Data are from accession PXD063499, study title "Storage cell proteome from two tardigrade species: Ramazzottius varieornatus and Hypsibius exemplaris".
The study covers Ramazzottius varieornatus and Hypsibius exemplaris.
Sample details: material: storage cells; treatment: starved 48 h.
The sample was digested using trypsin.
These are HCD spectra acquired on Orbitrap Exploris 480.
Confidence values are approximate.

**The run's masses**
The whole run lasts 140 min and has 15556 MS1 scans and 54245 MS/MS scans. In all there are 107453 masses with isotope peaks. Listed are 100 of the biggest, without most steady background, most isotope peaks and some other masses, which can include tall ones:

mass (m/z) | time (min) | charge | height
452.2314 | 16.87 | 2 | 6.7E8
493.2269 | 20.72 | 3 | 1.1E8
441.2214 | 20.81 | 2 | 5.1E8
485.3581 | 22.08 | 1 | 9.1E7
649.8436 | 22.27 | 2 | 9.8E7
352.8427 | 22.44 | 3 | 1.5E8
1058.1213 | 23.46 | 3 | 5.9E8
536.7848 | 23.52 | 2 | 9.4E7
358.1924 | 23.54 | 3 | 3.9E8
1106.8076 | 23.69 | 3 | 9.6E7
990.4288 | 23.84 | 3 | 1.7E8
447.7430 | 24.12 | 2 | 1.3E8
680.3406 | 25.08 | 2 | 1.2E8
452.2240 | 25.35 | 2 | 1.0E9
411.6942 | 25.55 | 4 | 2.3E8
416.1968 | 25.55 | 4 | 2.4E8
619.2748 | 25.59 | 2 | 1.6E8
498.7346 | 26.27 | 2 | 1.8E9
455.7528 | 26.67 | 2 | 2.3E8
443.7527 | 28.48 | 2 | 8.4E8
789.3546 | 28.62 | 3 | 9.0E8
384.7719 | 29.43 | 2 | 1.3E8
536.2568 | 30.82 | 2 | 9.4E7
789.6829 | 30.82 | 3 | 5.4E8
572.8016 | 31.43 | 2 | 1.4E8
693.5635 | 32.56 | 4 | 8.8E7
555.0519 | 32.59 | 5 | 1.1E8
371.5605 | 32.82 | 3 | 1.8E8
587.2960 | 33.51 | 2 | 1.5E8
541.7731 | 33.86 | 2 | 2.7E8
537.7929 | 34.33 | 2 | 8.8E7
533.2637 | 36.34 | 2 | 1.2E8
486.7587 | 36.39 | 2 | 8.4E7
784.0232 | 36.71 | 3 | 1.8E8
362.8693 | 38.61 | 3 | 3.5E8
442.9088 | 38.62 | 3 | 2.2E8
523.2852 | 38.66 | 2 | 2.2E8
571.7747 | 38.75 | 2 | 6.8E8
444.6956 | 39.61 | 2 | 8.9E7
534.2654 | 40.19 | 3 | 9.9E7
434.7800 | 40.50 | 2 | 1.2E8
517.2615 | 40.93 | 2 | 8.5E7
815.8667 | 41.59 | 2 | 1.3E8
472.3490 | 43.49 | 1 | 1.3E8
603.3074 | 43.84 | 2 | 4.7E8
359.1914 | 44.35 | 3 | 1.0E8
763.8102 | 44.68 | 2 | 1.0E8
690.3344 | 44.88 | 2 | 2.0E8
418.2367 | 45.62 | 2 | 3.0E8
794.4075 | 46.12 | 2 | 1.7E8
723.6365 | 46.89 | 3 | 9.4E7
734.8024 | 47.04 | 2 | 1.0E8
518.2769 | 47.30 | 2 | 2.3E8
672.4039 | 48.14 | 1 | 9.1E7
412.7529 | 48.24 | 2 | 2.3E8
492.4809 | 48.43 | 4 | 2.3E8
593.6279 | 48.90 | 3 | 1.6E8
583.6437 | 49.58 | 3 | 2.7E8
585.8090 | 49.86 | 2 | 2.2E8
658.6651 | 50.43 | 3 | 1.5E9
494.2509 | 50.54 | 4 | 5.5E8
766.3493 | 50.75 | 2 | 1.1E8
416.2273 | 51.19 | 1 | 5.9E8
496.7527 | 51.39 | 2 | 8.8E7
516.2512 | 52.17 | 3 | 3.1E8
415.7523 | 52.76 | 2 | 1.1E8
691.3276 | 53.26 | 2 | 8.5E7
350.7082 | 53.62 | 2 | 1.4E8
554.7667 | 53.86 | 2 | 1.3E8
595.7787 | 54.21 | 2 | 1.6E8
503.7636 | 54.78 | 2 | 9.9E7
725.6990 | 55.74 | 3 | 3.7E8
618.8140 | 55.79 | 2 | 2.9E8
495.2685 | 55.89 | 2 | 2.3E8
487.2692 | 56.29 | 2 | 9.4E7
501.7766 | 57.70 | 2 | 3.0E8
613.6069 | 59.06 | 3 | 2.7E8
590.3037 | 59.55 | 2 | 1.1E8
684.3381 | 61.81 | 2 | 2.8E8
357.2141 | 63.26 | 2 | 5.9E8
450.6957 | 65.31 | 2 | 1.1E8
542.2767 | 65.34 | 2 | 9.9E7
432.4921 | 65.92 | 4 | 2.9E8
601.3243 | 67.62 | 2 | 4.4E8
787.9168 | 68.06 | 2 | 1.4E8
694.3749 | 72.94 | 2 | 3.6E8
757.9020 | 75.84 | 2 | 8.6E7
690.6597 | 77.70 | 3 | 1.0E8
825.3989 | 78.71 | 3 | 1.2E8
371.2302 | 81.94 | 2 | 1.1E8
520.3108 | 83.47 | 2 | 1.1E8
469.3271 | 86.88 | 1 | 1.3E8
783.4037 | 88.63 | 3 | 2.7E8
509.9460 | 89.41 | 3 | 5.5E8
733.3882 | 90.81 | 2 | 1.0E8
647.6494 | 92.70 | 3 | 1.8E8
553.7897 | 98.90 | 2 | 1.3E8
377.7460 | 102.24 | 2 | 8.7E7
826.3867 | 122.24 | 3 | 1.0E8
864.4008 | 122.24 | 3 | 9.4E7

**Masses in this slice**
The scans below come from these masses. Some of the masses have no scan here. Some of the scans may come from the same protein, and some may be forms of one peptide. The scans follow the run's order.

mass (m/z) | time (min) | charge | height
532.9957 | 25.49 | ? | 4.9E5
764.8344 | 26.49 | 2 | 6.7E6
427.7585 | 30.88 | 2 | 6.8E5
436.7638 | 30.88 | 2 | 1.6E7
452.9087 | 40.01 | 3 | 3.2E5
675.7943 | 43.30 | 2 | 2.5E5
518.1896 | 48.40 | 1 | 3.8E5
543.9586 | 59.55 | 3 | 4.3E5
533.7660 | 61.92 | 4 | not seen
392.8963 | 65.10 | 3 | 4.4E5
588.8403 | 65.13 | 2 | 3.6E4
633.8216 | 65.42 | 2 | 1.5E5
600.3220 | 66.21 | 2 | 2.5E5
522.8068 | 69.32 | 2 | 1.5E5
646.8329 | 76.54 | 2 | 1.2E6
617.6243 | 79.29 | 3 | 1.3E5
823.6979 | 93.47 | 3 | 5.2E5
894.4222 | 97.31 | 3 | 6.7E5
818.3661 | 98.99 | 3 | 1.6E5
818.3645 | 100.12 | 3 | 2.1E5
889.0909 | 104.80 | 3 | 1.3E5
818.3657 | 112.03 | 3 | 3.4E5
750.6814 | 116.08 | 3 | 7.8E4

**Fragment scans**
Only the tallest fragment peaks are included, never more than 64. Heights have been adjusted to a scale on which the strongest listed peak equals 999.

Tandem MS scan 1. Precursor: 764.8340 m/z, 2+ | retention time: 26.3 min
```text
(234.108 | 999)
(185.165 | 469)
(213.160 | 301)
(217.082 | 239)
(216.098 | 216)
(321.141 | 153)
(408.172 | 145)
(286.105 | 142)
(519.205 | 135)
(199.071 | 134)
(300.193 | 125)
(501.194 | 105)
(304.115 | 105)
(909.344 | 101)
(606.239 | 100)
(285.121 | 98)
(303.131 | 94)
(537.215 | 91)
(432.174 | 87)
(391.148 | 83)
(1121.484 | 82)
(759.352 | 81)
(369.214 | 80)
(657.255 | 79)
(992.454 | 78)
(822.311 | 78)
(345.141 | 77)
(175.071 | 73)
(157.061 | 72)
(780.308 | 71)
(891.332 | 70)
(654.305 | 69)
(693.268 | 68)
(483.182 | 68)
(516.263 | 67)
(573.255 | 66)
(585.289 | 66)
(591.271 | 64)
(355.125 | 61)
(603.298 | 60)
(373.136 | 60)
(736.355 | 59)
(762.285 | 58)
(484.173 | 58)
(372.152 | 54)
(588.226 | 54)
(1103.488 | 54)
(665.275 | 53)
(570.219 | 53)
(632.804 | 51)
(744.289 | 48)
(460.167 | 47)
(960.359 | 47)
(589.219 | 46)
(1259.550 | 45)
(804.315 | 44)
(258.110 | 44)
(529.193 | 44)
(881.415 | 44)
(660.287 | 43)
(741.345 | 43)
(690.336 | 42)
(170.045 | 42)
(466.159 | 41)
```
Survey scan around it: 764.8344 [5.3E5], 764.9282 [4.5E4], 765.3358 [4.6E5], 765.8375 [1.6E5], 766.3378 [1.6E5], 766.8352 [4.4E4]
Fragment assignments:
mz,ion
234.11,y2 +SQ
321.14,y3 +S
408.17,y4 +S
537.22,y5 +E
665.28,y6 +Q
213.16,b2 +LV
300.19,b3 +S
516.26,b5 +SE
603.30,b6 +S
690.34,b7 +S
992.45,b10 +SSQ
216.10,y2-H2O
217.08,y2-NH3
303.13,y3-H2O
304.12,y3-NH3
391.15,y4-NH3
519.21,y5-H2O
822.31,y8-NH3
909.34,y9-NH3
369.21,b4-H2O
585.29,b6-H2O
759.35,b8-H2O
1103.49,b11-H2O
185.17,a2
157.06,int. SS-H2O
175.07,int. SS
258.11,int. QE
345.14,int. SQE
432.17,int. SSQE
Proposed peptide: LVSSESSSSQESSSQ
Match probability: 99%
Protein: Chitin-binding type-2 domain-containing protein (RvY_15001-1, A0A1D1VTB1)

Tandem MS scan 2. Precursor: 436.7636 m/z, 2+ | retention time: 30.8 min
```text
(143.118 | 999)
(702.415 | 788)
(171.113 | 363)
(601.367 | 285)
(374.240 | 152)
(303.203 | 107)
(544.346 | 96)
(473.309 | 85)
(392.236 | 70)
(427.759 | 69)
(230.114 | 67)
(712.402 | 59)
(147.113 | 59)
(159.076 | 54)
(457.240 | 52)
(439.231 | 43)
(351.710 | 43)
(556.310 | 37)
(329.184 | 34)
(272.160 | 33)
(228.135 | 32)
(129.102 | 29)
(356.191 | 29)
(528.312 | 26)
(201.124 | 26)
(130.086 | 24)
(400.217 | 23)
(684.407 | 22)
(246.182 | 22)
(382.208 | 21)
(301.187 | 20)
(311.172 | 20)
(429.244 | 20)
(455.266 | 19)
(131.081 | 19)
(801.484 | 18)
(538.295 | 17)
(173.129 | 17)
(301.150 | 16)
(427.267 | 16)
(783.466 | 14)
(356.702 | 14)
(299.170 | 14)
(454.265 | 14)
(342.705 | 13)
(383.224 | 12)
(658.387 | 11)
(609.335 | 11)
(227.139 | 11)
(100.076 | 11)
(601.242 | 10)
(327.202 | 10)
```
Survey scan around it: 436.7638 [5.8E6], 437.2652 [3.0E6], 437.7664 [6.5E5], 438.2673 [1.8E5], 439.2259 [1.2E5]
Fragment assignments:
mz,ion
147.11,y1 +K
246.18,y2 +V
303.20,y3 +G
374.24,y4 +A
473.31,y5 +V
544.35,y6 +A
601.37,y7 +G
301.19,y7++
702.42,y8 +T
351.71,y8++
801.48,y9 +V
171.11,b2 +AV
272.16,b3 +T
329.18,b4 +G
400.22,b5 +A
129.10,y1-H2O
130.09,y1-NH3
684.41,y8-H2O
342.71,y8-H2O++
783.47,y9-H2O
392.24,y9-H2O++
311.17,b4-H2O
382.21,b5-H2O
609.34,b8-H2O
143.12,a2
427.76,parent-H2O++
131.08,int. TG-CO
159.08,int. TG
173.13,int. VT-CO
201.12,int. VT
228.14,int. GAV
230.11,int. TGA
299.17,int. GAVA
327.20,int. VAGV
Proposed peptide: AVTGAVAGVK
Match probability: 99%
Protein: Chitin-binding type-2 domain-containing protein (RvY_15001-1, A0A1D1VTB1)

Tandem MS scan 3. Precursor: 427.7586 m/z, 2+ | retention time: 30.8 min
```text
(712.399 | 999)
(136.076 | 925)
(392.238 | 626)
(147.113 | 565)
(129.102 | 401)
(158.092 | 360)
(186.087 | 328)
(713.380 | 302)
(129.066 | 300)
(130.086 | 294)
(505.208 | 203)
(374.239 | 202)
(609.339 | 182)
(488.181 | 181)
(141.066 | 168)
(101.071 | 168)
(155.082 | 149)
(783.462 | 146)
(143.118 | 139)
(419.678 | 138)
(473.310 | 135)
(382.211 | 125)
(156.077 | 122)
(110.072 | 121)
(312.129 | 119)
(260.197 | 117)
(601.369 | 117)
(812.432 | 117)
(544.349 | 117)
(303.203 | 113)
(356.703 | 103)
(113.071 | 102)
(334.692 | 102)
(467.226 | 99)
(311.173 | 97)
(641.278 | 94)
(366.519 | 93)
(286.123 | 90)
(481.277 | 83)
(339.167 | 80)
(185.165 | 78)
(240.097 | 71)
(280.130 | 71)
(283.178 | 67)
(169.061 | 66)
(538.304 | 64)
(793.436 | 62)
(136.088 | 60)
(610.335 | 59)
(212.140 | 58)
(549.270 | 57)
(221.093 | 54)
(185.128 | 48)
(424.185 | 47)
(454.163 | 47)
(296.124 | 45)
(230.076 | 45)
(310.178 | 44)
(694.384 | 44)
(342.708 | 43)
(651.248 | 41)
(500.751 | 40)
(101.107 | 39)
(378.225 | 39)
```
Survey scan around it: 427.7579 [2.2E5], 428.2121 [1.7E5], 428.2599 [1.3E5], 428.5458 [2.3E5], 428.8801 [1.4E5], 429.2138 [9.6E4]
Against scan 2, this peptide measures about 18.01 Da lighter. Shared peaks include scan 2's y1, y3, y4, y5, y6 and y7. Shifted by that mass, divided by the ion's charge: scan 2's b4 to 311.17, b5 to 382.21, y8++ to 342.71, y9 to 783.46.
Fragment assignments:
mz,ion
147.11,y1 +K
303.20,y3 +GV
374.24,y4 +A
473.31,y5 +V
544.35,y6 +A
601.37,y7 +G
342.71,y8++ +T(-h2o)
783.46,y9 +V
392.24,y9++
311.17,b4
382.21,b5 +A
481.28,b6 +V
609.34,b8 +AG
129.10,y1-H2O
130.09,y1-NH3
143.12,a2
283.18,a4
101.11,imm K
Proposed peptide: AVT(-h2o)GAVAGVK
Match probability: 90%
Protein: Chitin-binding type-2 domain-containing protein (RvY_15001-1, A0A1D1VTB1)

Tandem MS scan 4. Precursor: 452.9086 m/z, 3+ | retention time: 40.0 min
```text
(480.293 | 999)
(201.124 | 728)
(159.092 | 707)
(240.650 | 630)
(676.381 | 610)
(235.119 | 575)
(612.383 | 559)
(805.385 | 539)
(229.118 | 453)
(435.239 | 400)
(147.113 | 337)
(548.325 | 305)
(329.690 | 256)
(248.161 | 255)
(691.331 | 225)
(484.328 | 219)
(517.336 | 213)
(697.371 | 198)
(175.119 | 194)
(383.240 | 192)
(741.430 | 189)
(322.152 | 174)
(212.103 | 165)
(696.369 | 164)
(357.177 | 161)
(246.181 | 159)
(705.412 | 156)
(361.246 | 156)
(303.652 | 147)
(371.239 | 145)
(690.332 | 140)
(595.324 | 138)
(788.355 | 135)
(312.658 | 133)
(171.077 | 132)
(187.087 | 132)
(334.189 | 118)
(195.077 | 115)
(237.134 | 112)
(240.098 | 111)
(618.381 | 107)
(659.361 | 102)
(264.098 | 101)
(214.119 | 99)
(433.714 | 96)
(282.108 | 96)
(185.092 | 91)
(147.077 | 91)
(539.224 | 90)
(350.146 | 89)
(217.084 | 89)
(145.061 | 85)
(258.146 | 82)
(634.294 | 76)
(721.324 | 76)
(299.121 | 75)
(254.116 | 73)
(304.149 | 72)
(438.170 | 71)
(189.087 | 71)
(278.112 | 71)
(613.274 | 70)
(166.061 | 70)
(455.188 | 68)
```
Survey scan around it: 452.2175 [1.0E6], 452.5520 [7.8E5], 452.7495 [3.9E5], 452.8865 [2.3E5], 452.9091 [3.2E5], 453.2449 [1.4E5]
Fragment assignments:
mz,ion
147.11,y1 +K
248.16,y2 +T
361.25,y3 +I
517.34,y5 +GV
618.38,y6 +T
705.41,y7 +S
438.17,b4
539.22,b5 +T
634.29,b6-H2O
721.32,b7-H2O
145.06,a2
Proposed peptide: DGQHTISTGVITK
Match probability: 90%
Protein: Elongation factor Tu (RvY_14174-1, A0A1D1VQE8)

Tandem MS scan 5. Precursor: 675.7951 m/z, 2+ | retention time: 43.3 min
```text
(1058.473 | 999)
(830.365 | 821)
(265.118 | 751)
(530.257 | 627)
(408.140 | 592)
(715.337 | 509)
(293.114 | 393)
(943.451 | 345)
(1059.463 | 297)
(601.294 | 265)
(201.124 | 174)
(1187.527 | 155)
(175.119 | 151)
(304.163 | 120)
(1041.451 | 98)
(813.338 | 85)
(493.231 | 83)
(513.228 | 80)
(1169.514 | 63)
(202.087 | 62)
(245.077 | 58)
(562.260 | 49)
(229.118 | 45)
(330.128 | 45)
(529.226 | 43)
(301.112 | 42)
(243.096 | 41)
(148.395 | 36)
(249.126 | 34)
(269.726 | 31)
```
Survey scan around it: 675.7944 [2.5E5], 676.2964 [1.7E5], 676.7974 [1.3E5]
Fragment assignments:
mz,ion
175.12,y1 +R
304.16,y2 +E
530.26,y4 +PE
601.29,y5 +A
715.34,y6 +N
830.37,y7 +D
943.45,y8 +I
1058.47,y9 +D
1187.53,y10 +E
293.11,b2 +YE
408.14,b3 +D
513.23,y4-NH3
813.34,y7-NH3
1041.45,y9-NH3
1169.51,y10-H2O
265.12,a2
201.12,int. DI-CO
229.12,int. DI
245.08,int. ED
Proposed peptide: YEDIDNAPEER
Match probability: 99%
Protein: Elongation factor Tu (RvY_14174-1, A0A1D1VQE8)

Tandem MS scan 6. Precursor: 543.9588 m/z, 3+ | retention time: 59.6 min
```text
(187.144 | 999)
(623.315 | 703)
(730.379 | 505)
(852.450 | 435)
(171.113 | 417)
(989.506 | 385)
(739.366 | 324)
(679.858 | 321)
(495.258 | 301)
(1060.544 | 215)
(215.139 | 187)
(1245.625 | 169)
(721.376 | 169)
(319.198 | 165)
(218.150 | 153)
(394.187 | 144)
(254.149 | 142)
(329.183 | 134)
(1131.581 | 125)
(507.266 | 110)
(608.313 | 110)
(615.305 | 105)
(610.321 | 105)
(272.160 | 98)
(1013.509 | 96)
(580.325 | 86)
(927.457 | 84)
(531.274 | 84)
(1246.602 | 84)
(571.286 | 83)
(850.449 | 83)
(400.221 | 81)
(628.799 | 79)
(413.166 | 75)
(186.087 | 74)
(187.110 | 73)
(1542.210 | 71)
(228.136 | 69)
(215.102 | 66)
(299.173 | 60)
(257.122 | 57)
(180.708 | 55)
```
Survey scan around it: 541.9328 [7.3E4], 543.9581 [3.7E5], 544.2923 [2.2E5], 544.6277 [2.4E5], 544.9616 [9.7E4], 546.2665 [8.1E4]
Fragment assignments:
mz,ion
218.15,y2 +AK
319.20,y3 +T
610.32,y5 +YQ
739.37,y6 +E
852.45,y7 +I
989.51,y8 +H
495.26,y8++
1060.54,y9 +A
1131.58,y10 +A
1245.63,y11 +N
623.32,y11++
679.86,y12++ +I
730.38,y13++ +T
171.11,b2 +GI
272.16,b3 +T
721.38,y13-H2O++
254.15,b3-H2O
186.09,int. NA
187.14,int. IT-CO
215.14,int. IT
228.14,int. IN
299.17,int. INA
329.18,int. TIN
394.19,int. NAAH
400.22,int. TINA
Proposed peptide: GITINAAHIEYQTAK
Match probability: 99%
Protein: Elongation factor Tu (RvY_14174-1, A0A1D1VQE8)

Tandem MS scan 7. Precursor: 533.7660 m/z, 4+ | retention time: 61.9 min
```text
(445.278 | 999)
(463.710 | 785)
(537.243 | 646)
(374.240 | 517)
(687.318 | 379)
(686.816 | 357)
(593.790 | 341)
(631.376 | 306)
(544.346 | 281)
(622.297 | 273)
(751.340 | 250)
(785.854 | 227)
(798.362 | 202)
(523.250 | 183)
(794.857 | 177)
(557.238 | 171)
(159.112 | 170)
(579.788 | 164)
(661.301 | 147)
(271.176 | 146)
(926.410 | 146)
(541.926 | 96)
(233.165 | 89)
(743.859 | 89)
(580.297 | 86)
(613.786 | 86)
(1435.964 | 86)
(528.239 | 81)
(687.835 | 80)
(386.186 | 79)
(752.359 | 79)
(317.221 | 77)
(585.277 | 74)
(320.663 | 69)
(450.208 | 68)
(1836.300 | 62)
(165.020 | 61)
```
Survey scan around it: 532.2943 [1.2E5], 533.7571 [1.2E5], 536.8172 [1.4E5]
Fragment assignments:
mz,ion
317.22,y3 +GLK
159.11,y3++
374.24,y4 +G
445.28,y5 +A
544.35,y6 +V
631.38,y7 +S
661.30,b5
798.36,b6 +H
926.41,b7 +Q
463.71,b7++
537.24,b8++ +F
593.79,b9++ +I
622.30,b10++ +G
686.82,b11++ +E
751.34,b12++ +E
794.86,b13++ +S
528.24,b8-H2O++
585.28,b9-NH3++
613.79,b10-NH3++
785.85,b13-H2O++
687.32,b11++ isotope
Proposed peptide: ERYPDHQFIGEESVAGGLK
Match probability: 99%
Protein: Inositol-1-monophosphatase (RvY_07020-1, A0A1D1V0J0)

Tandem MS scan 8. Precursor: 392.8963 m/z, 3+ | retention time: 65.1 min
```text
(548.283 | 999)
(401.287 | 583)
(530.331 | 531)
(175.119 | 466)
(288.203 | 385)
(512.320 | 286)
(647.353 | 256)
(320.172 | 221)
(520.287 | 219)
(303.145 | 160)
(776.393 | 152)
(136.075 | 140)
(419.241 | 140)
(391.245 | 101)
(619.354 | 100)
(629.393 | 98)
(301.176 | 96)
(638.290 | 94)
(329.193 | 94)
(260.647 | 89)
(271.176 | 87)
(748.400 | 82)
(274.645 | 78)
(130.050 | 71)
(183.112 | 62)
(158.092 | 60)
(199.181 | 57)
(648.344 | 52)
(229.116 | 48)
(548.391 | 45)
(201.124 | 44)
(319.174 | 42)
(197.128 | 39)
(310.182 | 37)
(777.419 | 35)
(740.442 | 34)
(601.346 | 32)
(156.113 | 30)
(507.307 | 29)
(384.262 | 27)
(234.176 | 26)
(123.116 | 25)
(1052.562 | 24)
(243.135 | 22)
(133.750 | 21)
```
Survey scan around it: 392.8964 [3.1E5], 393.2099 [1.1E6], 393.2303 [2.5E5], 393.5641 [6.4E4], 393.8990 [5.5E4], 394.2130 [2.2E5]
Fragment assignments:
mz,ion
175.12,y1 +R
288.20,y2 +L
401.29,y3 +L
530.33,y4 +E
629.39,y5 +V
507.31,y8++ +RVE
320.17,b2 +YR
419.24,b3 +V
548.28,b4 +E
274.65,b4++
647.35,b5 +V
776.39,b6 +E
158.09,y1-NH3
271.18,y2-NH3
384.26,y3-NH3
512.32,y4-H2O
303.15,b2-NH3
391.25,a3
520.29,a4
619.35,a5
748.40,a6
201.12,int. VE-CO
229.12,int. VE
243.14,int. EL
136.08,imm Y
Proposed peptide: YRVEVELLR
Match probability: 99%
Protein: CUB domain-containing protein (RvY_10595-1, A0A1D1VIN2)

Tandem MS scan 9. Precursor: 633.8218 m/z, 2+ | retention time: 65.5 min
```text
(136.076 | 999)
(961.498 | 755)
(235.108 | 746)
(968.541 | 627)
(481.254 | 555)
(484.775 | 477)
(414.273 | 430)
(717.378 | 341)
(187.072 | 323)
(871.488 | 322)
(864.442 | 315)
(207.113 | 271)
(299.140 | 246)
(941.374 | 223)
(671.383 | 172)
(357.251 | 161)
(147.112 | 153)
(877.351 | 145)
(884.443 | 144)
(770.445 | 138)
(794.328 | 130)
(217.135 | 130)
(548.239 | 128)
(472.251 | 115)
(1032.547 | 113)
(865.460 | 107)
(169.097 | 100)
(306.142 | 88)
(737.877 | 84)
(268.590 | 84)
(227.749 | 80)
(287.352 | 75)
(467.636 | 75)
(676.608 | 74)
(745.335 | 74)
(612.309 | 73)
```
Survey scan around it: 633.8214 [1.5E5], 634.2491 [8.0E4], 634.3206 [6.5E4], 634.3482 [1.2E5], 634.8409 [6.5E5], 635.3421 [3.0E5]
Fragment assignments:
mz,ion
147.11,y1 +K
414.27,y4 +PVA
717.38,y7 +STD
864.44,y8 +F
961.50,y9 +P
481.25,y9++
1032.55,y10 +A
235.11,b2 +YA
306.14,b3 +A
472.25,y9-H2O++
207.11,a2
169.10,int. AP
548.24,int. PFSTD
136.08,imm Y
Proposed peptide: YAAPFSTDPVAK
Match probability: 95%
Protein: choline-phosphate cytidylyltransferase (RvY_08226-1, A0A1D1VEA4)

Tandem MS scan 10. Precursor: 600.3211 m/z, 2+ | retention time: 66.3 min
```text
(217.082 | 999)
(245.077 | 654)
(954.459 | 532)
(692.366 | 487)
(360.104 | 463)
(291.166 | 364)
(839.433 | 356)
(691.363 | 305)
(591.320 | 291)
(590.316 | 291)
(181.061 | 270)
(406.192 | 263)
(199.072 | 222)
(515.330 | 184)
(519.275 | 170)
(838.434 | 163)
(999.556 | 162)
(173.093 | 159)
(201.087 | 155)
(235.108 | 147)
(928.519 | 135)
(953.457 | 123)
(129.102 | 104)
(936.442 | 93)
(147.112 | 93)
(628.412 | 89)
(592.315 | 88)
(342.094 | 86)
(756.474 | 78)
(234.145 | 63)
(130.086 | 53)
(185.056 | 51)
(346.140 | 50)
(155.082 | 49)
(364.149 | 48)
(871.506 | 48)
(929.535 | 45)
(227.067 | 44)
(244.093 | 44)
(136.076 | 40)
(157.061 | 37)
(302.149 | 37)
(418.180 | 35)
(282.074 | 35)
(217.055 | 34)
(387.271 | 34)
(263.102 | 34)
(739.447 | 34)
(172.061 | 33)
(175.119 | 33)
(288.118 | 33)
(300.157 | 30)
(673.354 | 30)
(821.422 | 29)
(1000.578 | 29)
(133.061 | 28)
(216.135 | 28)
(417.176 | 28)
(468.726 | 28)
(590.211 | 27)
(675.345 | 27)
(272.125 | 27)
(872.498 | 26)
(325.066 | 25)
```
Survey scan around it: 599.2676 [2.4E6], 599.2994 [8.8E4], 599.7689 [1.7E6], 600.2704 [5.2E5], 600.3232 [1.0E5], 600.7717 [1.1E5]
Fragment assignments:
mz,ion
175.12,y1 +R
387.27,y3 +LV
515.33,y5 +GA
628.41,y6 +L
756.47,y7 +Q
871.51,y8 +D
928.52,y9 +G
999.56,y10 +A
201.09,b2 +AE
272.13,b3 +A
739.45,y7-NH3
173.09,a2
591.32,parent-H2O++
Proposed peptide: AEAGDQLGALVR
Match probability: 99%
Protein: Elongation factor Tu (RvY_14174-1, A0A1D1VQE8)
Further peaks fit a co-eluting peptide: DEDFTALDGSK (2+), giving y1 147.11, y2 234.15, b2 245.08, y3 291.17, b3 360.10, y4 406.19, y5 519.28, y6 590.32, y7 691.36, y8 838.43, y9 953.46

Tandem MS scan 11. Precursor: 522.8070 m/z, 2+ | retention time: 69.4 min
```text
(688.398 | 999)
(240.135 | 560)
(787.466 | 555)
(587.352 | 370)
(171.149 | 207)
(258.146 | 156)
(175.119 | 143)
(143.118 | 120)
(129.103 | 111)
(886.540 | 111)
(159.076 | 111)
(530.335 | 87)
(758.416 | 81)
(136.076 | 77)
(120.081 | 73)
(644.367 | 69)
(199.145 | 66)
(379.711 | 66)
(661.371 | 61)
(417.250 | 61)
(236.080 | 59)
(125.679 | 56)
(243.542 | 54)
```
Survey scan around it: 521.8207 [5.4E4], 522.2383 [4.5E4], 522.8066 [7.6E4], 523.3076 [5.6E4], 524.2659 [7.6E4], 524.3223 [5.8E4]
Fragment assignments:
mz,ion
175.12,y1 +R
417.25,y3 +LE
530.34,y4 +L
587.35,y5 +G
688.40,y6 +T
787.47,y7 +V
886.54,y8 +V
159.08,b2 +GT
258.15,b3 +V
240.14,b3-H2O
171.15,int. VV-CO
199.15,int. VV
Proposed peptide: GTVVTGLLER
Match probability: 99%
Protein: Elongation factor Tu (RvY_14174-1, A0A1D1VQE8)

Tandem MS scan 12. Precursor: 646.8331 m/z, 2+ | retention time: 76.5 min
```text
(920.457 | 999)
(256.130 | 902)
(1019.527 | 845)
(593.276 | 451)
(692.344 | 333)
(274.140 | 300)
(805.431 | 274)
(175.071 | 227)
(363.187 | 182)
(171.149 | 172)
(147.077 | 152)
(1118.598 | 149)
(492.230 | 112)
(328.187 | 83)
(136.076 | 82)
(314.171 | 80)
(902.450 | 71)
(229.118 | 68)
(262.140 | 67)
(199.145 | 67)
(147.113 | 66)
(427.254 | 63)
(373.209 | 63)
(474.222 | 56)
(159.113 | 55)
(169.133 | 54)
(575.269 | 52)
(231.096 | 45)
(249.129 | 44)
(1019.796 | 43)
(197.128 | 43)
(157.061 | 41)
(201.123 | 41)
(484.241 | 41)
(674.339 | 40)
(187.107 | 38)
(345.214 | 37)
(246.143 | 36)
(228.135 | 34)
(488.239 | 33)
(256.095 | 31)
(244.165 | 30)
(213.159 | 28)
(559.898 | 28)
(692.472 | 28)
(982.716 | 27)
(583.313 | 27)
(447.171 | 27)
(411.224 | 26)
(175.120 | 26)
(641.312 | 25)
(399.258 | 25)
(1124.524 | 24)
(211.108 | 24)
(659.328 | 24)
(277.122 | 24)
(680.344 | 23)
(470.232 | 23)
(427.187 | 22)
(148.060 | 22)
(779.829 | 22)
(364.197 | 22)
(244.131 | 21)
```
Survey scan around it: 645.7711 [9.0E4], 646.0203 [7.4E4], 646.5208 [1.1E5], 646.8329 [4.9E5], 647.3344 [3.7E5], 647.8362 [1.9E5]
Fragment assignments:
mz,ion
147.11,y1 +K
262.14,y2 +D
363.19,y3 +T
492.23,y4 +E
593.28,y5 +T
692.34,y6 +V
805.43,y7 +L
920.46,y8 +D
1019.53,y9 +V
1118.60,y10 +V
175.07,b2 +SS
274.14,b3 +V
373.21,b4 +V
488.24,b5 +D
244.13,y2-H2O
474.22,y4-H2O
575.27,y5-H2O
674.34,y6-H2O
902.45,y8-H2O
157.06,b2-H2O
256.13,b3-H2O
583.31,b6-H2O
147.08,a2
246.14,a3
345.21,a4
159.11,int. SV-CO
171.15,int. VV-CO
187.11,int. SV
199.15,int. VV
201.12,int. VT
213.16,int. LV
229.12,int. DL
231.10,int. TE
314.17,int. VVD
328.19,int. VDL
427.25,int. VVDL
447.17,int. TETD
Proposed peptide: SSVVDLVTETDK
Match probability: 99%
Protein: Inositol-1-monophosphatase (RvY_07020-1, A0A1D1V0J0)

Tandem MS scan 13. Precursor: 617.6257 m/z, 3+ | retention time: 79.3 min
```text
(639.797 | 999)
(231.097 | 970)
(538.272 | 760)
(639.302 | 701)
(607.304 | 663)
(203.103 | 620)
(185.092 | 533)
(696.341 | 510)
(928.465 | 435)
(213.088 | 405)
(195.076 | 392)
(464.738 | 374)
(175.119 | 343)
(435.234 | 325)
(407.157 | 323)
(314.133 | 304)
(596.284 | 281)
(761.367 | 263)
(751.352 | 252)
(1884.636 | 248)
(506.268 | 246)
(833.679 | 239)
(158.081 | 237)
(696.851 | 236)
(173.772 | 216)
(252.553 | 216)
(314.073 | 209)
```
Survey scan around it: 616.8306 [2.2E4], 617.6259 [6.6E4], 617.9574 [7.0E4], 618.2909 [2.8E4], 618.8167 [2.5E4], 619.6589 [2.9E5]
Fragment assignments:
mz,ion
175.12,y1 +R
435.23,y3 +IM(ox)
928.47,y8
464.74,y8++
538.27,y9++ +F
639.30,y11++ +SD
231.10,b2 +ET
506.27,y9-CH4SO++
607.30,y11-CH4SO++
751.35,y13-H2O++
213.09,b2-H2O
314.13,b3-H2O
203.10,a2
407.16,int. SDFG
Proposed peptide: ETTELSDFGADHLIM(ox)R
Match probability: 90%
Protein: Flavin-containing monooxygenase (RvY_06044, A0A1D1V3M7)

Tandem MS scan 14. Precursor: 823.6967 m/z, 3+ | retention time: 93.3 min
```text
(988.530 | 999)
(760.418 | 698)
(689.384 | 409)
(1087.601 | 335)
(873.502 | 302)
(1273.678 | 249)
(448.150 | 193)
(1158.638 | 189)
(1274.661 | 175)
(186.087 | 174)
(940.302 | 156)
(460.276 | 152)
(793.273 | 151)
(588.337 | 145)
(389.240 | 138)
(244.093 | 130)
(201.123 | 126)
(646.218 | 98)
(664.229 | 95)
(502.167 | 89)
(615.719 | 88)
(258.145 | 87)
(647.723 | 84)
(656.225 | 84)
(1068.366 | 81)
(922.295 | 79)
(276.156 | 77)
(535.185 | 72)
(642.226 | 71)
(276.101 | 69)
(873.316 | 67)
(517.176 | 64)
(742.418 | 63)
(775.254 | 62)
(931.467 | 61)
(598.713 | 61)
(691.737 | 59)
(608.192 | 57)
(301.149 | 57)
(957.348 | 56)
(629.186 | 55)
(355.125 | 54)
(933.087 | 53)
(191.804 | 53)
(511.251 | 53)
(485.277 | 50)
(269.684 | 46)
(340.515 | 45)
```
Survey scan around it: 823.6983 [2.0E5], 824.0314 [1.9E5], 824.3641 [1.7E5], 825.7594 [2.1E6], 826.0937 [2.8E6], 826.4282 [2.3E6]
Fragment assignments:
mz,ion
276.16,y2 +EK
389.24,y3 +L
460.28,y4 +A
588.34,y5 +Q
689.38,y6 +T
760.42,y7 +A
873.50,y8 +I
988.53,y9 +D
1087.60,y10 +V
1158.64,y11 +A
1273.68,y12 +D
186.09,b2 +NA
448.15,b4 +DM(ox)
535.19,b5 +S
664.23,b6 +E
793.27,b7 +E
940.30,b8 +M(ox)
1068.37,b9 +Q
258.15,y2-H2O
742.42,y7-H2O
517.18,b5-H2O
646.22,b6-H2O
775.25,b7-H2O
922.30,b8-H2O
244.09,int. QD
276.10,int. M(ox)Q
301.15,int. ATQ
Proposed peptide: NADM(ox)SEEM(ox)QQDAVDIATQALEK
Match probability: 99%
Protein: Profilin (BV898_08412, A0A1W0WQP7, Hypsibius exemplaris)

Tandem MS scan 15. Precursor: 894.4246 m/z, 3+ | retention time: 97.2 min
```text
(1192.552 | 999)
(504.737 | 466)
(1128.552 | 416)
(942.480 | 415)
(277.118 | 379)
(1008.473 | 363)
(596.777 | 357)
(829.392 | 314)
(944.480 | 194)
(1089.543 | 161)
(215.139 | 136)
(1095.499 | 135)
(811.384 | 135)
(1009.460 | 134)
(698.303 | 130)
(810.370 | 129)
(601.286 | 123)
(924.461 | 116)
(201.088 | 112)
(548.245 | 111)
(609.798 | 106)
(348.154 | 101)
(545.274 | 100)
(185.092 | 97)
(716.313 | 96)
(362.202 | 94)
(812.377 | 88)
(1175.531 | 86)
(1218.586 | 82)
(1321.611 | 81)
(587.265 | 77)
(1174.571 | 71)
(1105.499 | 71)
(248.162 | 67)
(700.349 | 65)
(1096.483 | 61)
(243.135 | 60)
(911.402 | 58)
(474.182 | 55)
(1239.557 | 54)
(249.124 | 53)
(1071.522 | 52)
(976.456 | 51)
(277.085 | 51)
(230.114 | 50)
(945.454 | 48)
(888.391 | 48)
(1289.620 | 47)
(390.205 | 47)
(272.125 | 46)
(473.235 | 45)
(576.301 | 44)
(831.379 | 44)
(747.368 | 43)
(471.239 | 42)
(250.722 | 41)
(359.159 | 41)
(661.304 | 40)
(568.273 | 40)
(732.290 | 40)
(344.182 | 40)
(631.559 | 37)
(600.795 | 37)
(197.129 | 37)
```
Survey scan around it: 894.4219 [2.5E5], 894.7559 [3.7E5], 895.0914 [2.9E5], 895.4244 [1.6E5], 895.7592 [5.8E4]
Fragment assignments:
mz,ion
248.16,y2 +TK
362.20,y3 +N
576.30,y5 +DV
810.37,y7 +SM(ox)
911.40,y8 +T
1008.47,y9 +P
504.74,y9++
1095.50,y10 +S
548.25,y10++
1192.55,y11 +P
596.78,y11++
1321.61,y12 +E
661.30,y12++
1105.50,y20++
243.14,b2 +EI
344.18,b3 +T
601.29,b5 +QE
716.31,b6 +D
829.39,b7 +L
942.48,b8 +I
1089.54,b9 +F
1218.59,b10 +E
1289.62,b11 +A
1128.55,y11-CH4SO
1175.53,y11-NH3
698.30,b6-H2O
811.38,b7-H2O
812.38,b7-NH3
924.46,b8-H2O
1071.52,b9-H2O
215.14,a2
185.09,int. PS
201.09,int. EA
230.11,int. TQ
249.12,int. FE-CO
272.13,int. EAA
277.12,int. FE
348.15,int. FEA
359.16,int. TQE
390.21,int. IFE
474.18,int. TQED
Proposed peptide: EITQEDLIFEAAEPSPTSM(ox)DVNTK
Match probability: 99%
Protein: CUB domain-containing protein (RvY_10595-1, A0A1D1VIN2)

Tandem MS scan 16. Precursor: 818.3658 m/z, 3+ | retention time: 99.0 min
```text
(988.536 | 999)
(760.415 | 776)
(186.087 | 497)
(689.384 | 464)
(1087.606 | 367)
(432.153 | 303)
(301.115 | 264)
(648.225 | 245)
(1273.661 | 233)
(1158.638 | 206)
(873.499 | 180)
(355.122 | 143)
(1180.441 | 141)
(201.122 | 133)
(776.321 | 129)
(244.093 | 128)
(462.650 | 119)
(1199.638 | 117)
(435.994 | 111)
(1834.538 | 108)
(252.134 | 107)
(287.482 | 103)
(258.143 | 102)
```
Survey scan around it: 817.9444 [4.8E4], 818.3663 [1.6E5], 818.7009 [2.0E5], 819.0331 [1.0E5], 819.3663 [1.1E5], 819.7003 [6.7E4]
Against scan 14, this peptide measures about 15.99 Da lighter. Recurring here: scan 14's b2, y6, y7, y8, y9, y10, y11 and y12. Moved by the same mass: that scan's b4 to 432.15, b6 to 648.23.
Fragment assignments:
mz,ion
689.38,y6
760.42,y7 +A
873.50,y8 +I
988.54,y9 +D
1087.61,y10 +V
1158.64,y11 +A
1273.66,y12 +D
186.09,b2 +NA
301.12,b3 +D
432.15,b4 +M
648.23,b6 +SE
1180.44,b10
258.14,y2-H2O
244.09,int. QD
Proposed peptide: NADMSEEM(ox)QQDAVDIATQALEK
Match probability: 90%
Also possible: NADM(ox)SEEMQQDAVDIATQALEK (prob. 5%)
The doubt is over which residue is modified.
Protein: Profilin (BV898_08412, A0A1W0WQP7, Hypsibius exemplaris)

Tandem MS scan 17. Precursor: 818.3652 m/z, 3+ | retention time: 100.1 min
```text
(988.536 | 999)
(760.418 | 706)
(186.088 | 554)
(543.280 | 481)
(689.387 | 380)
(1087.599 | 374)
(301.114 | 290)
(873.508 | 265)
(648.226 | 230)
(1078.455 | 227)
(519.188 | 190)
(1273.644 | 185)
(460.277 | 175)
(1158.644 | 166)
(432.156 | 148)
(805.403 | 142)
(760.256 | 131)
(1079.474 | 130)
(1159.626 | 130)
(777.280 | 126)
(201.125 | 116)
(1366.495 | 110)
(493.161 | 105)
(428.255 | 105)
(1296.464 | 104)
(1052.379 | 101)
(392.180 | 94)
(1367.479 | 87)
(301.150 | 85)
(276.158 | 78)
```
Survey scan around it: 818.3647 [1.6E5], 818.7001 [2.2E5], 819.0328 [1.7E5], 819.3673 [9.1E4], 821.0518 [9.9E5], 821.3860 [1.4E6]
The same precursor as scan 16. Recurring here: scan 16's b6, y6, y7, y8, y9, y10, y11 and y12.
Fragment assignments:
mz,ion
276.16,y2 +EK
460.28,y4 +AL
689.39,y6 +TQ
760.42,y7 +A
873.51,y8 +I
988.54,y9 +D
1087.60,y10 +V
1158.64,y11 +A
1273.64,y12 +D
186.09,b2 +NA
301.11,b3 +D
432.16,b4 +M
519.19,b5 +S
648.23,b6 +E
777.28,b7 +E
1052.38,b9 +M(ox)Q
1366.50,b12 +QDA
428.26,y8-H2O++
760.26,b7-NH3
301.15,int. ATQ
493.16,int. SEEM(ox)
Proposed peptide: NADMSEEM(ox)QQDAVDIATQALEK
Match probability: 99%
Protein: Profilin (BV898_08412, A0A1W0WQP7, Hypsibius exemplaris)

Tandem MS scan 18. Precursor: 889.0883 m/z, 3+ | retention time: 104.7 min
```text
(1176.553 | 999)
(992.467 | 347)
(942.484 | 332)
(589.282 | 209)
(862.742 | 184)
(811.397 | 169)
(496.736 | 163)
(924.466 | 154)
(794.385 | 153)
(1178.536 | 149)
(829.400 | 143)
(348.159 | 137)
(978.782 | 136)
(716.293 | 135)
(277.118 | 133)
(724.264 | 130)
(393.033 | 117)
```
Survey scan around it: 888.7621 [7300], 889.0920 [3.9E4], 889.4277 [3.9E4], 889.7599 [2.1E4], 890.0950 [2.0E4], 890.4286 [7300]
Compared with scan 15, this peptide measures about 16.01 Da lighter. Shared peaks include that scan's b7 and b8. Moved by the same mass, divided by the ion's charge: scan 15's y9 to 992.47, y9++ to 496.74, y11 to 1176.55.
Fragment assignments:
mz,ion
794.39,y7
992.47,y9 +PT
496.74,y9++
1176.55,y11 +PS
829.40,b7
942.48,b8 +I
811.40,b7-H2O
924.47,b8-H2O
277.12,int. FE
Proposed peptide: EITQEDLIFEAAEPSPTSMDVNTK
Match probability: 60%
Also possible: none of these (prob. 40%)
Protein: CUB domain-containing protein (RvY_10595-1, A0A1D1VIN2), if the peptide is right

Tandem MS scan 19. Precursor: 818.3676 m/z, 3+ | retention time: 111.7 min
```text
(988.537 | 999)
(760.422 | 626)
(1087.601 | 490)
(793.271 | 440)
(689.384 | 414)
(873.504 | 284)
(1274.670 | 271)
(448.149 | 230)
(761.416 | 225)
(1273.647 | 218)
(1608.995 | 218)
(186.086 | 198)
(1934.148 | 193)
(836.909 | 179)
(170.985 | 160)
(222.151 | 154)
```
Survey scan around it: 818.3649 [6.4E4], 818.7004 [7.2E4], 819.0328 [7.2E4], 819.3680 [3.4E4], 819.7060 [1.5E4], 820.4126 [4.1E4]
Same precursor as scan 16, but 13 min later. A modification may sit on another residue here, which would move the fragments between the two sites. The peaks in common include scan 16's b2, y6, y7, y8, y9 and y10.
Fragment assignments:
mz,ion
689.38,y6
760.42,y7 +A
873.50,y8 +I
988.54,y9 +D
1087.60,y10 +V
186.09,b2 +NA
448.15,b4 +DM(ox)
793.27,b7 +SEE
Proposed peptide: NADM(ox)SEEMQQDAVDIATQALEK
Match probability: 90%
Protein: Profilin (BV898_08412, A0A1W0WQP7, Hypsibius exemplaris)

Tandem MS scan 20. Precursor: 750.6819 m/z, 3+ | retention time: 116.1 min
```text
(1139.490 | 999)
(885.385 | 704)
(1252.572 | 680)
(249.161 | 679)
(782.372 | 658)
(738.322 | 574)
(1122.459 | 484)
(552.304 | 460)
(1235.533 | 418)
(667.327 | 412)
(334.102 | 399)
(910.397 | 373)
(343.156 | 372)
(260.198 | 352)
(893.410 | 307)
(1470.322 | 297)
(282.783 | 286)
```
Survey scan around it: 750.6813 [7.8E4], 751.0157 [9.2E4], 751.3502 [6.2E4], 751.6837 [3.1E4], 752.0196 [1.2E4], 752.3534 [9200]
Fragment assignments:
mz,ion
260.20,y2 +LK
552.30,y4 +YE
667.33,y5 +D
1139.49,y9
1252.57,y10 +L
738.32,b6
885.39,b7 +F
1122.46,y9-NH3
1235.53,y10-NH3
249.16,a2
Proposed peptide: LYQEGM(ox)FLLDNQDDYELK
Match probability: 99%
Protein: Chitin-binding type-2 domain-containing protein (RvY_15001-1, A0A1D1VTB1)

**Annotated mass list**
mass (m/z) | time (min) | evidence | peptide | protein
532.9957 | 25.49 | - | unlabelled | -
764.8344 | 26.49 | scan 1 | LVSSESSSSQESSSQ | Chitin-binding type-2 domain-containing protein (A0A1D1VTB1)
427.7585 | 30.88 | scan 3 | AVT(-h2o)GAVAGVK | Chitin-binding type-2 domain-containing protein (A0A1D1VTB1)
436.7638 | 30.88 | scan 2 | AVTGAVAGVK | Chitin-binding type-2 domain-containing protein (A0A1D1VTB1)
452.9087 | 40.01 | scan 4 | DGQHTISTGVITK | Elongation factor Tu (A0A1D1VQE8)
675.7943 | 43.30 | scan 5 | YEDIDNAPEER | Elongation factor Tu (A0A1D1VQE8)
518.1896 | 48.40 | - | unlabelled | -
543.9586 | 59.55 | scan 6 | GITINAAHIEYQTAK | Elongation factor Tu (A0A1D1VQE8)
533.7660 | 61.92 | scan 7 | ERYPDHQFIGEESVAGGLK | Inositol-1-monophosphatase (A0A1D1V0J0)
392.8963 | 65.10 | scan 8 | YRVEVELLR | CUB domain-containing protein (A0A1D1VIN2)
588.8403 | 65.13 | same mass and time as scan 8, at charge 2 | YRVEVELLR | CUB domain-containing protein (A0A1D1VIN2)
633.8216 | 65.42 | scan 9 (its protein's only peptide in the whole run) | YAAPFSTDPVAK | choline-phosphate cytidylyltransferase (A0A1D1VEA4) (rests on one peptide)
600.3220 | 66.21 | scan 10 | AEAGDQLGALVR | Elongation factor Tu (A0A1D1VQE8)
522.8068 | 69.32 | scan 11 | GTVVTGLLER | Elongation factor Tu (A0A1D1VQE8)
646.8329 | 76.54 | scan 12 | SSVVDLVTETDK | Inositol-1-monophosphatase (A0A1D1V0J0)
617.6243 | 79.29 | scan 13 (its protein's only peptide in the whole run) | ETTELSDFGADHLIM(ox)R | Flavin-containing monooxygenase (A0A1D1V3M7) (rests on one peptide)
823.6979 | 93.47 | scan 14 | NADM(ox)SEEM(ox)QQDAVDIATQALEK | Profilin (A0A1W0WQP7)
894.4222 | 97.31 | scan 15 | EITQEDLIFEAAEPSPTSM(ox)DVNTK | CUB domain-containing protein (A0A1D1VIN2)
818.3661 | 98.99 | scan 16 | NADMSEEM(ox)QQDAVDIATQALEK (site uncertain) | Profilin (A0A1W0WQP7)
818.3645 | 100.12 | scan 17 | NADMSEEM(ox)QQDAVDIATQALEK | Profilin (A0A1W0WQP7)
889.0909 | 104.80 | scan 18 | EITQEDLIFEAAEPSPTSMDVNTK (uncertain) | CUB domain-containing protein (A0A1D1VIN2), if the peptide is right
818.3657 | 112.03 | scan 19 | NADM(ox)SEEMQQDAVDIATQALEK | Profilin (A0A1W0WQP7)
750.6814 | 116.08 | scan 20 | LYQEGM(ox)FLLDNQDDYELK | Chitin-binding type-2 domain-containing protein (A0A1D1VTB1)

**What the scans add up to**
- Scans 1, 2, 3 and 20: 3 peptides of Chitin-binding type-2 domain-containing protein (RvY_15001-1, A0A1D1VTB1). These scans cover residues 137-154, 161-170 and 186-200 of its 200 residues.
- Scans 4, 5, 6, 10 and 11: 5 peptides of Elongation factor Tu (RvY_14174-1, A0A1D1VQE8). These scans cover residues 111-121, 124-138, 290-299, 334-345 and 444-456 of its 507 residues.
- Scans 7 and 12: 2 peptides of Inositol-1-monophosphatase (RvY_07020-1, A0A1D1V0J0). These scans cover residues 42-53 and 65-83 of its 279 residues.
- Scans 8 and 15: 2 peptides of CUB domain-containing protein (RvY_10595-1, A0A1D1VIN2). These scans cover residues 35-43 and 85-108 of its 205 residues. Scan 18 may belong here too.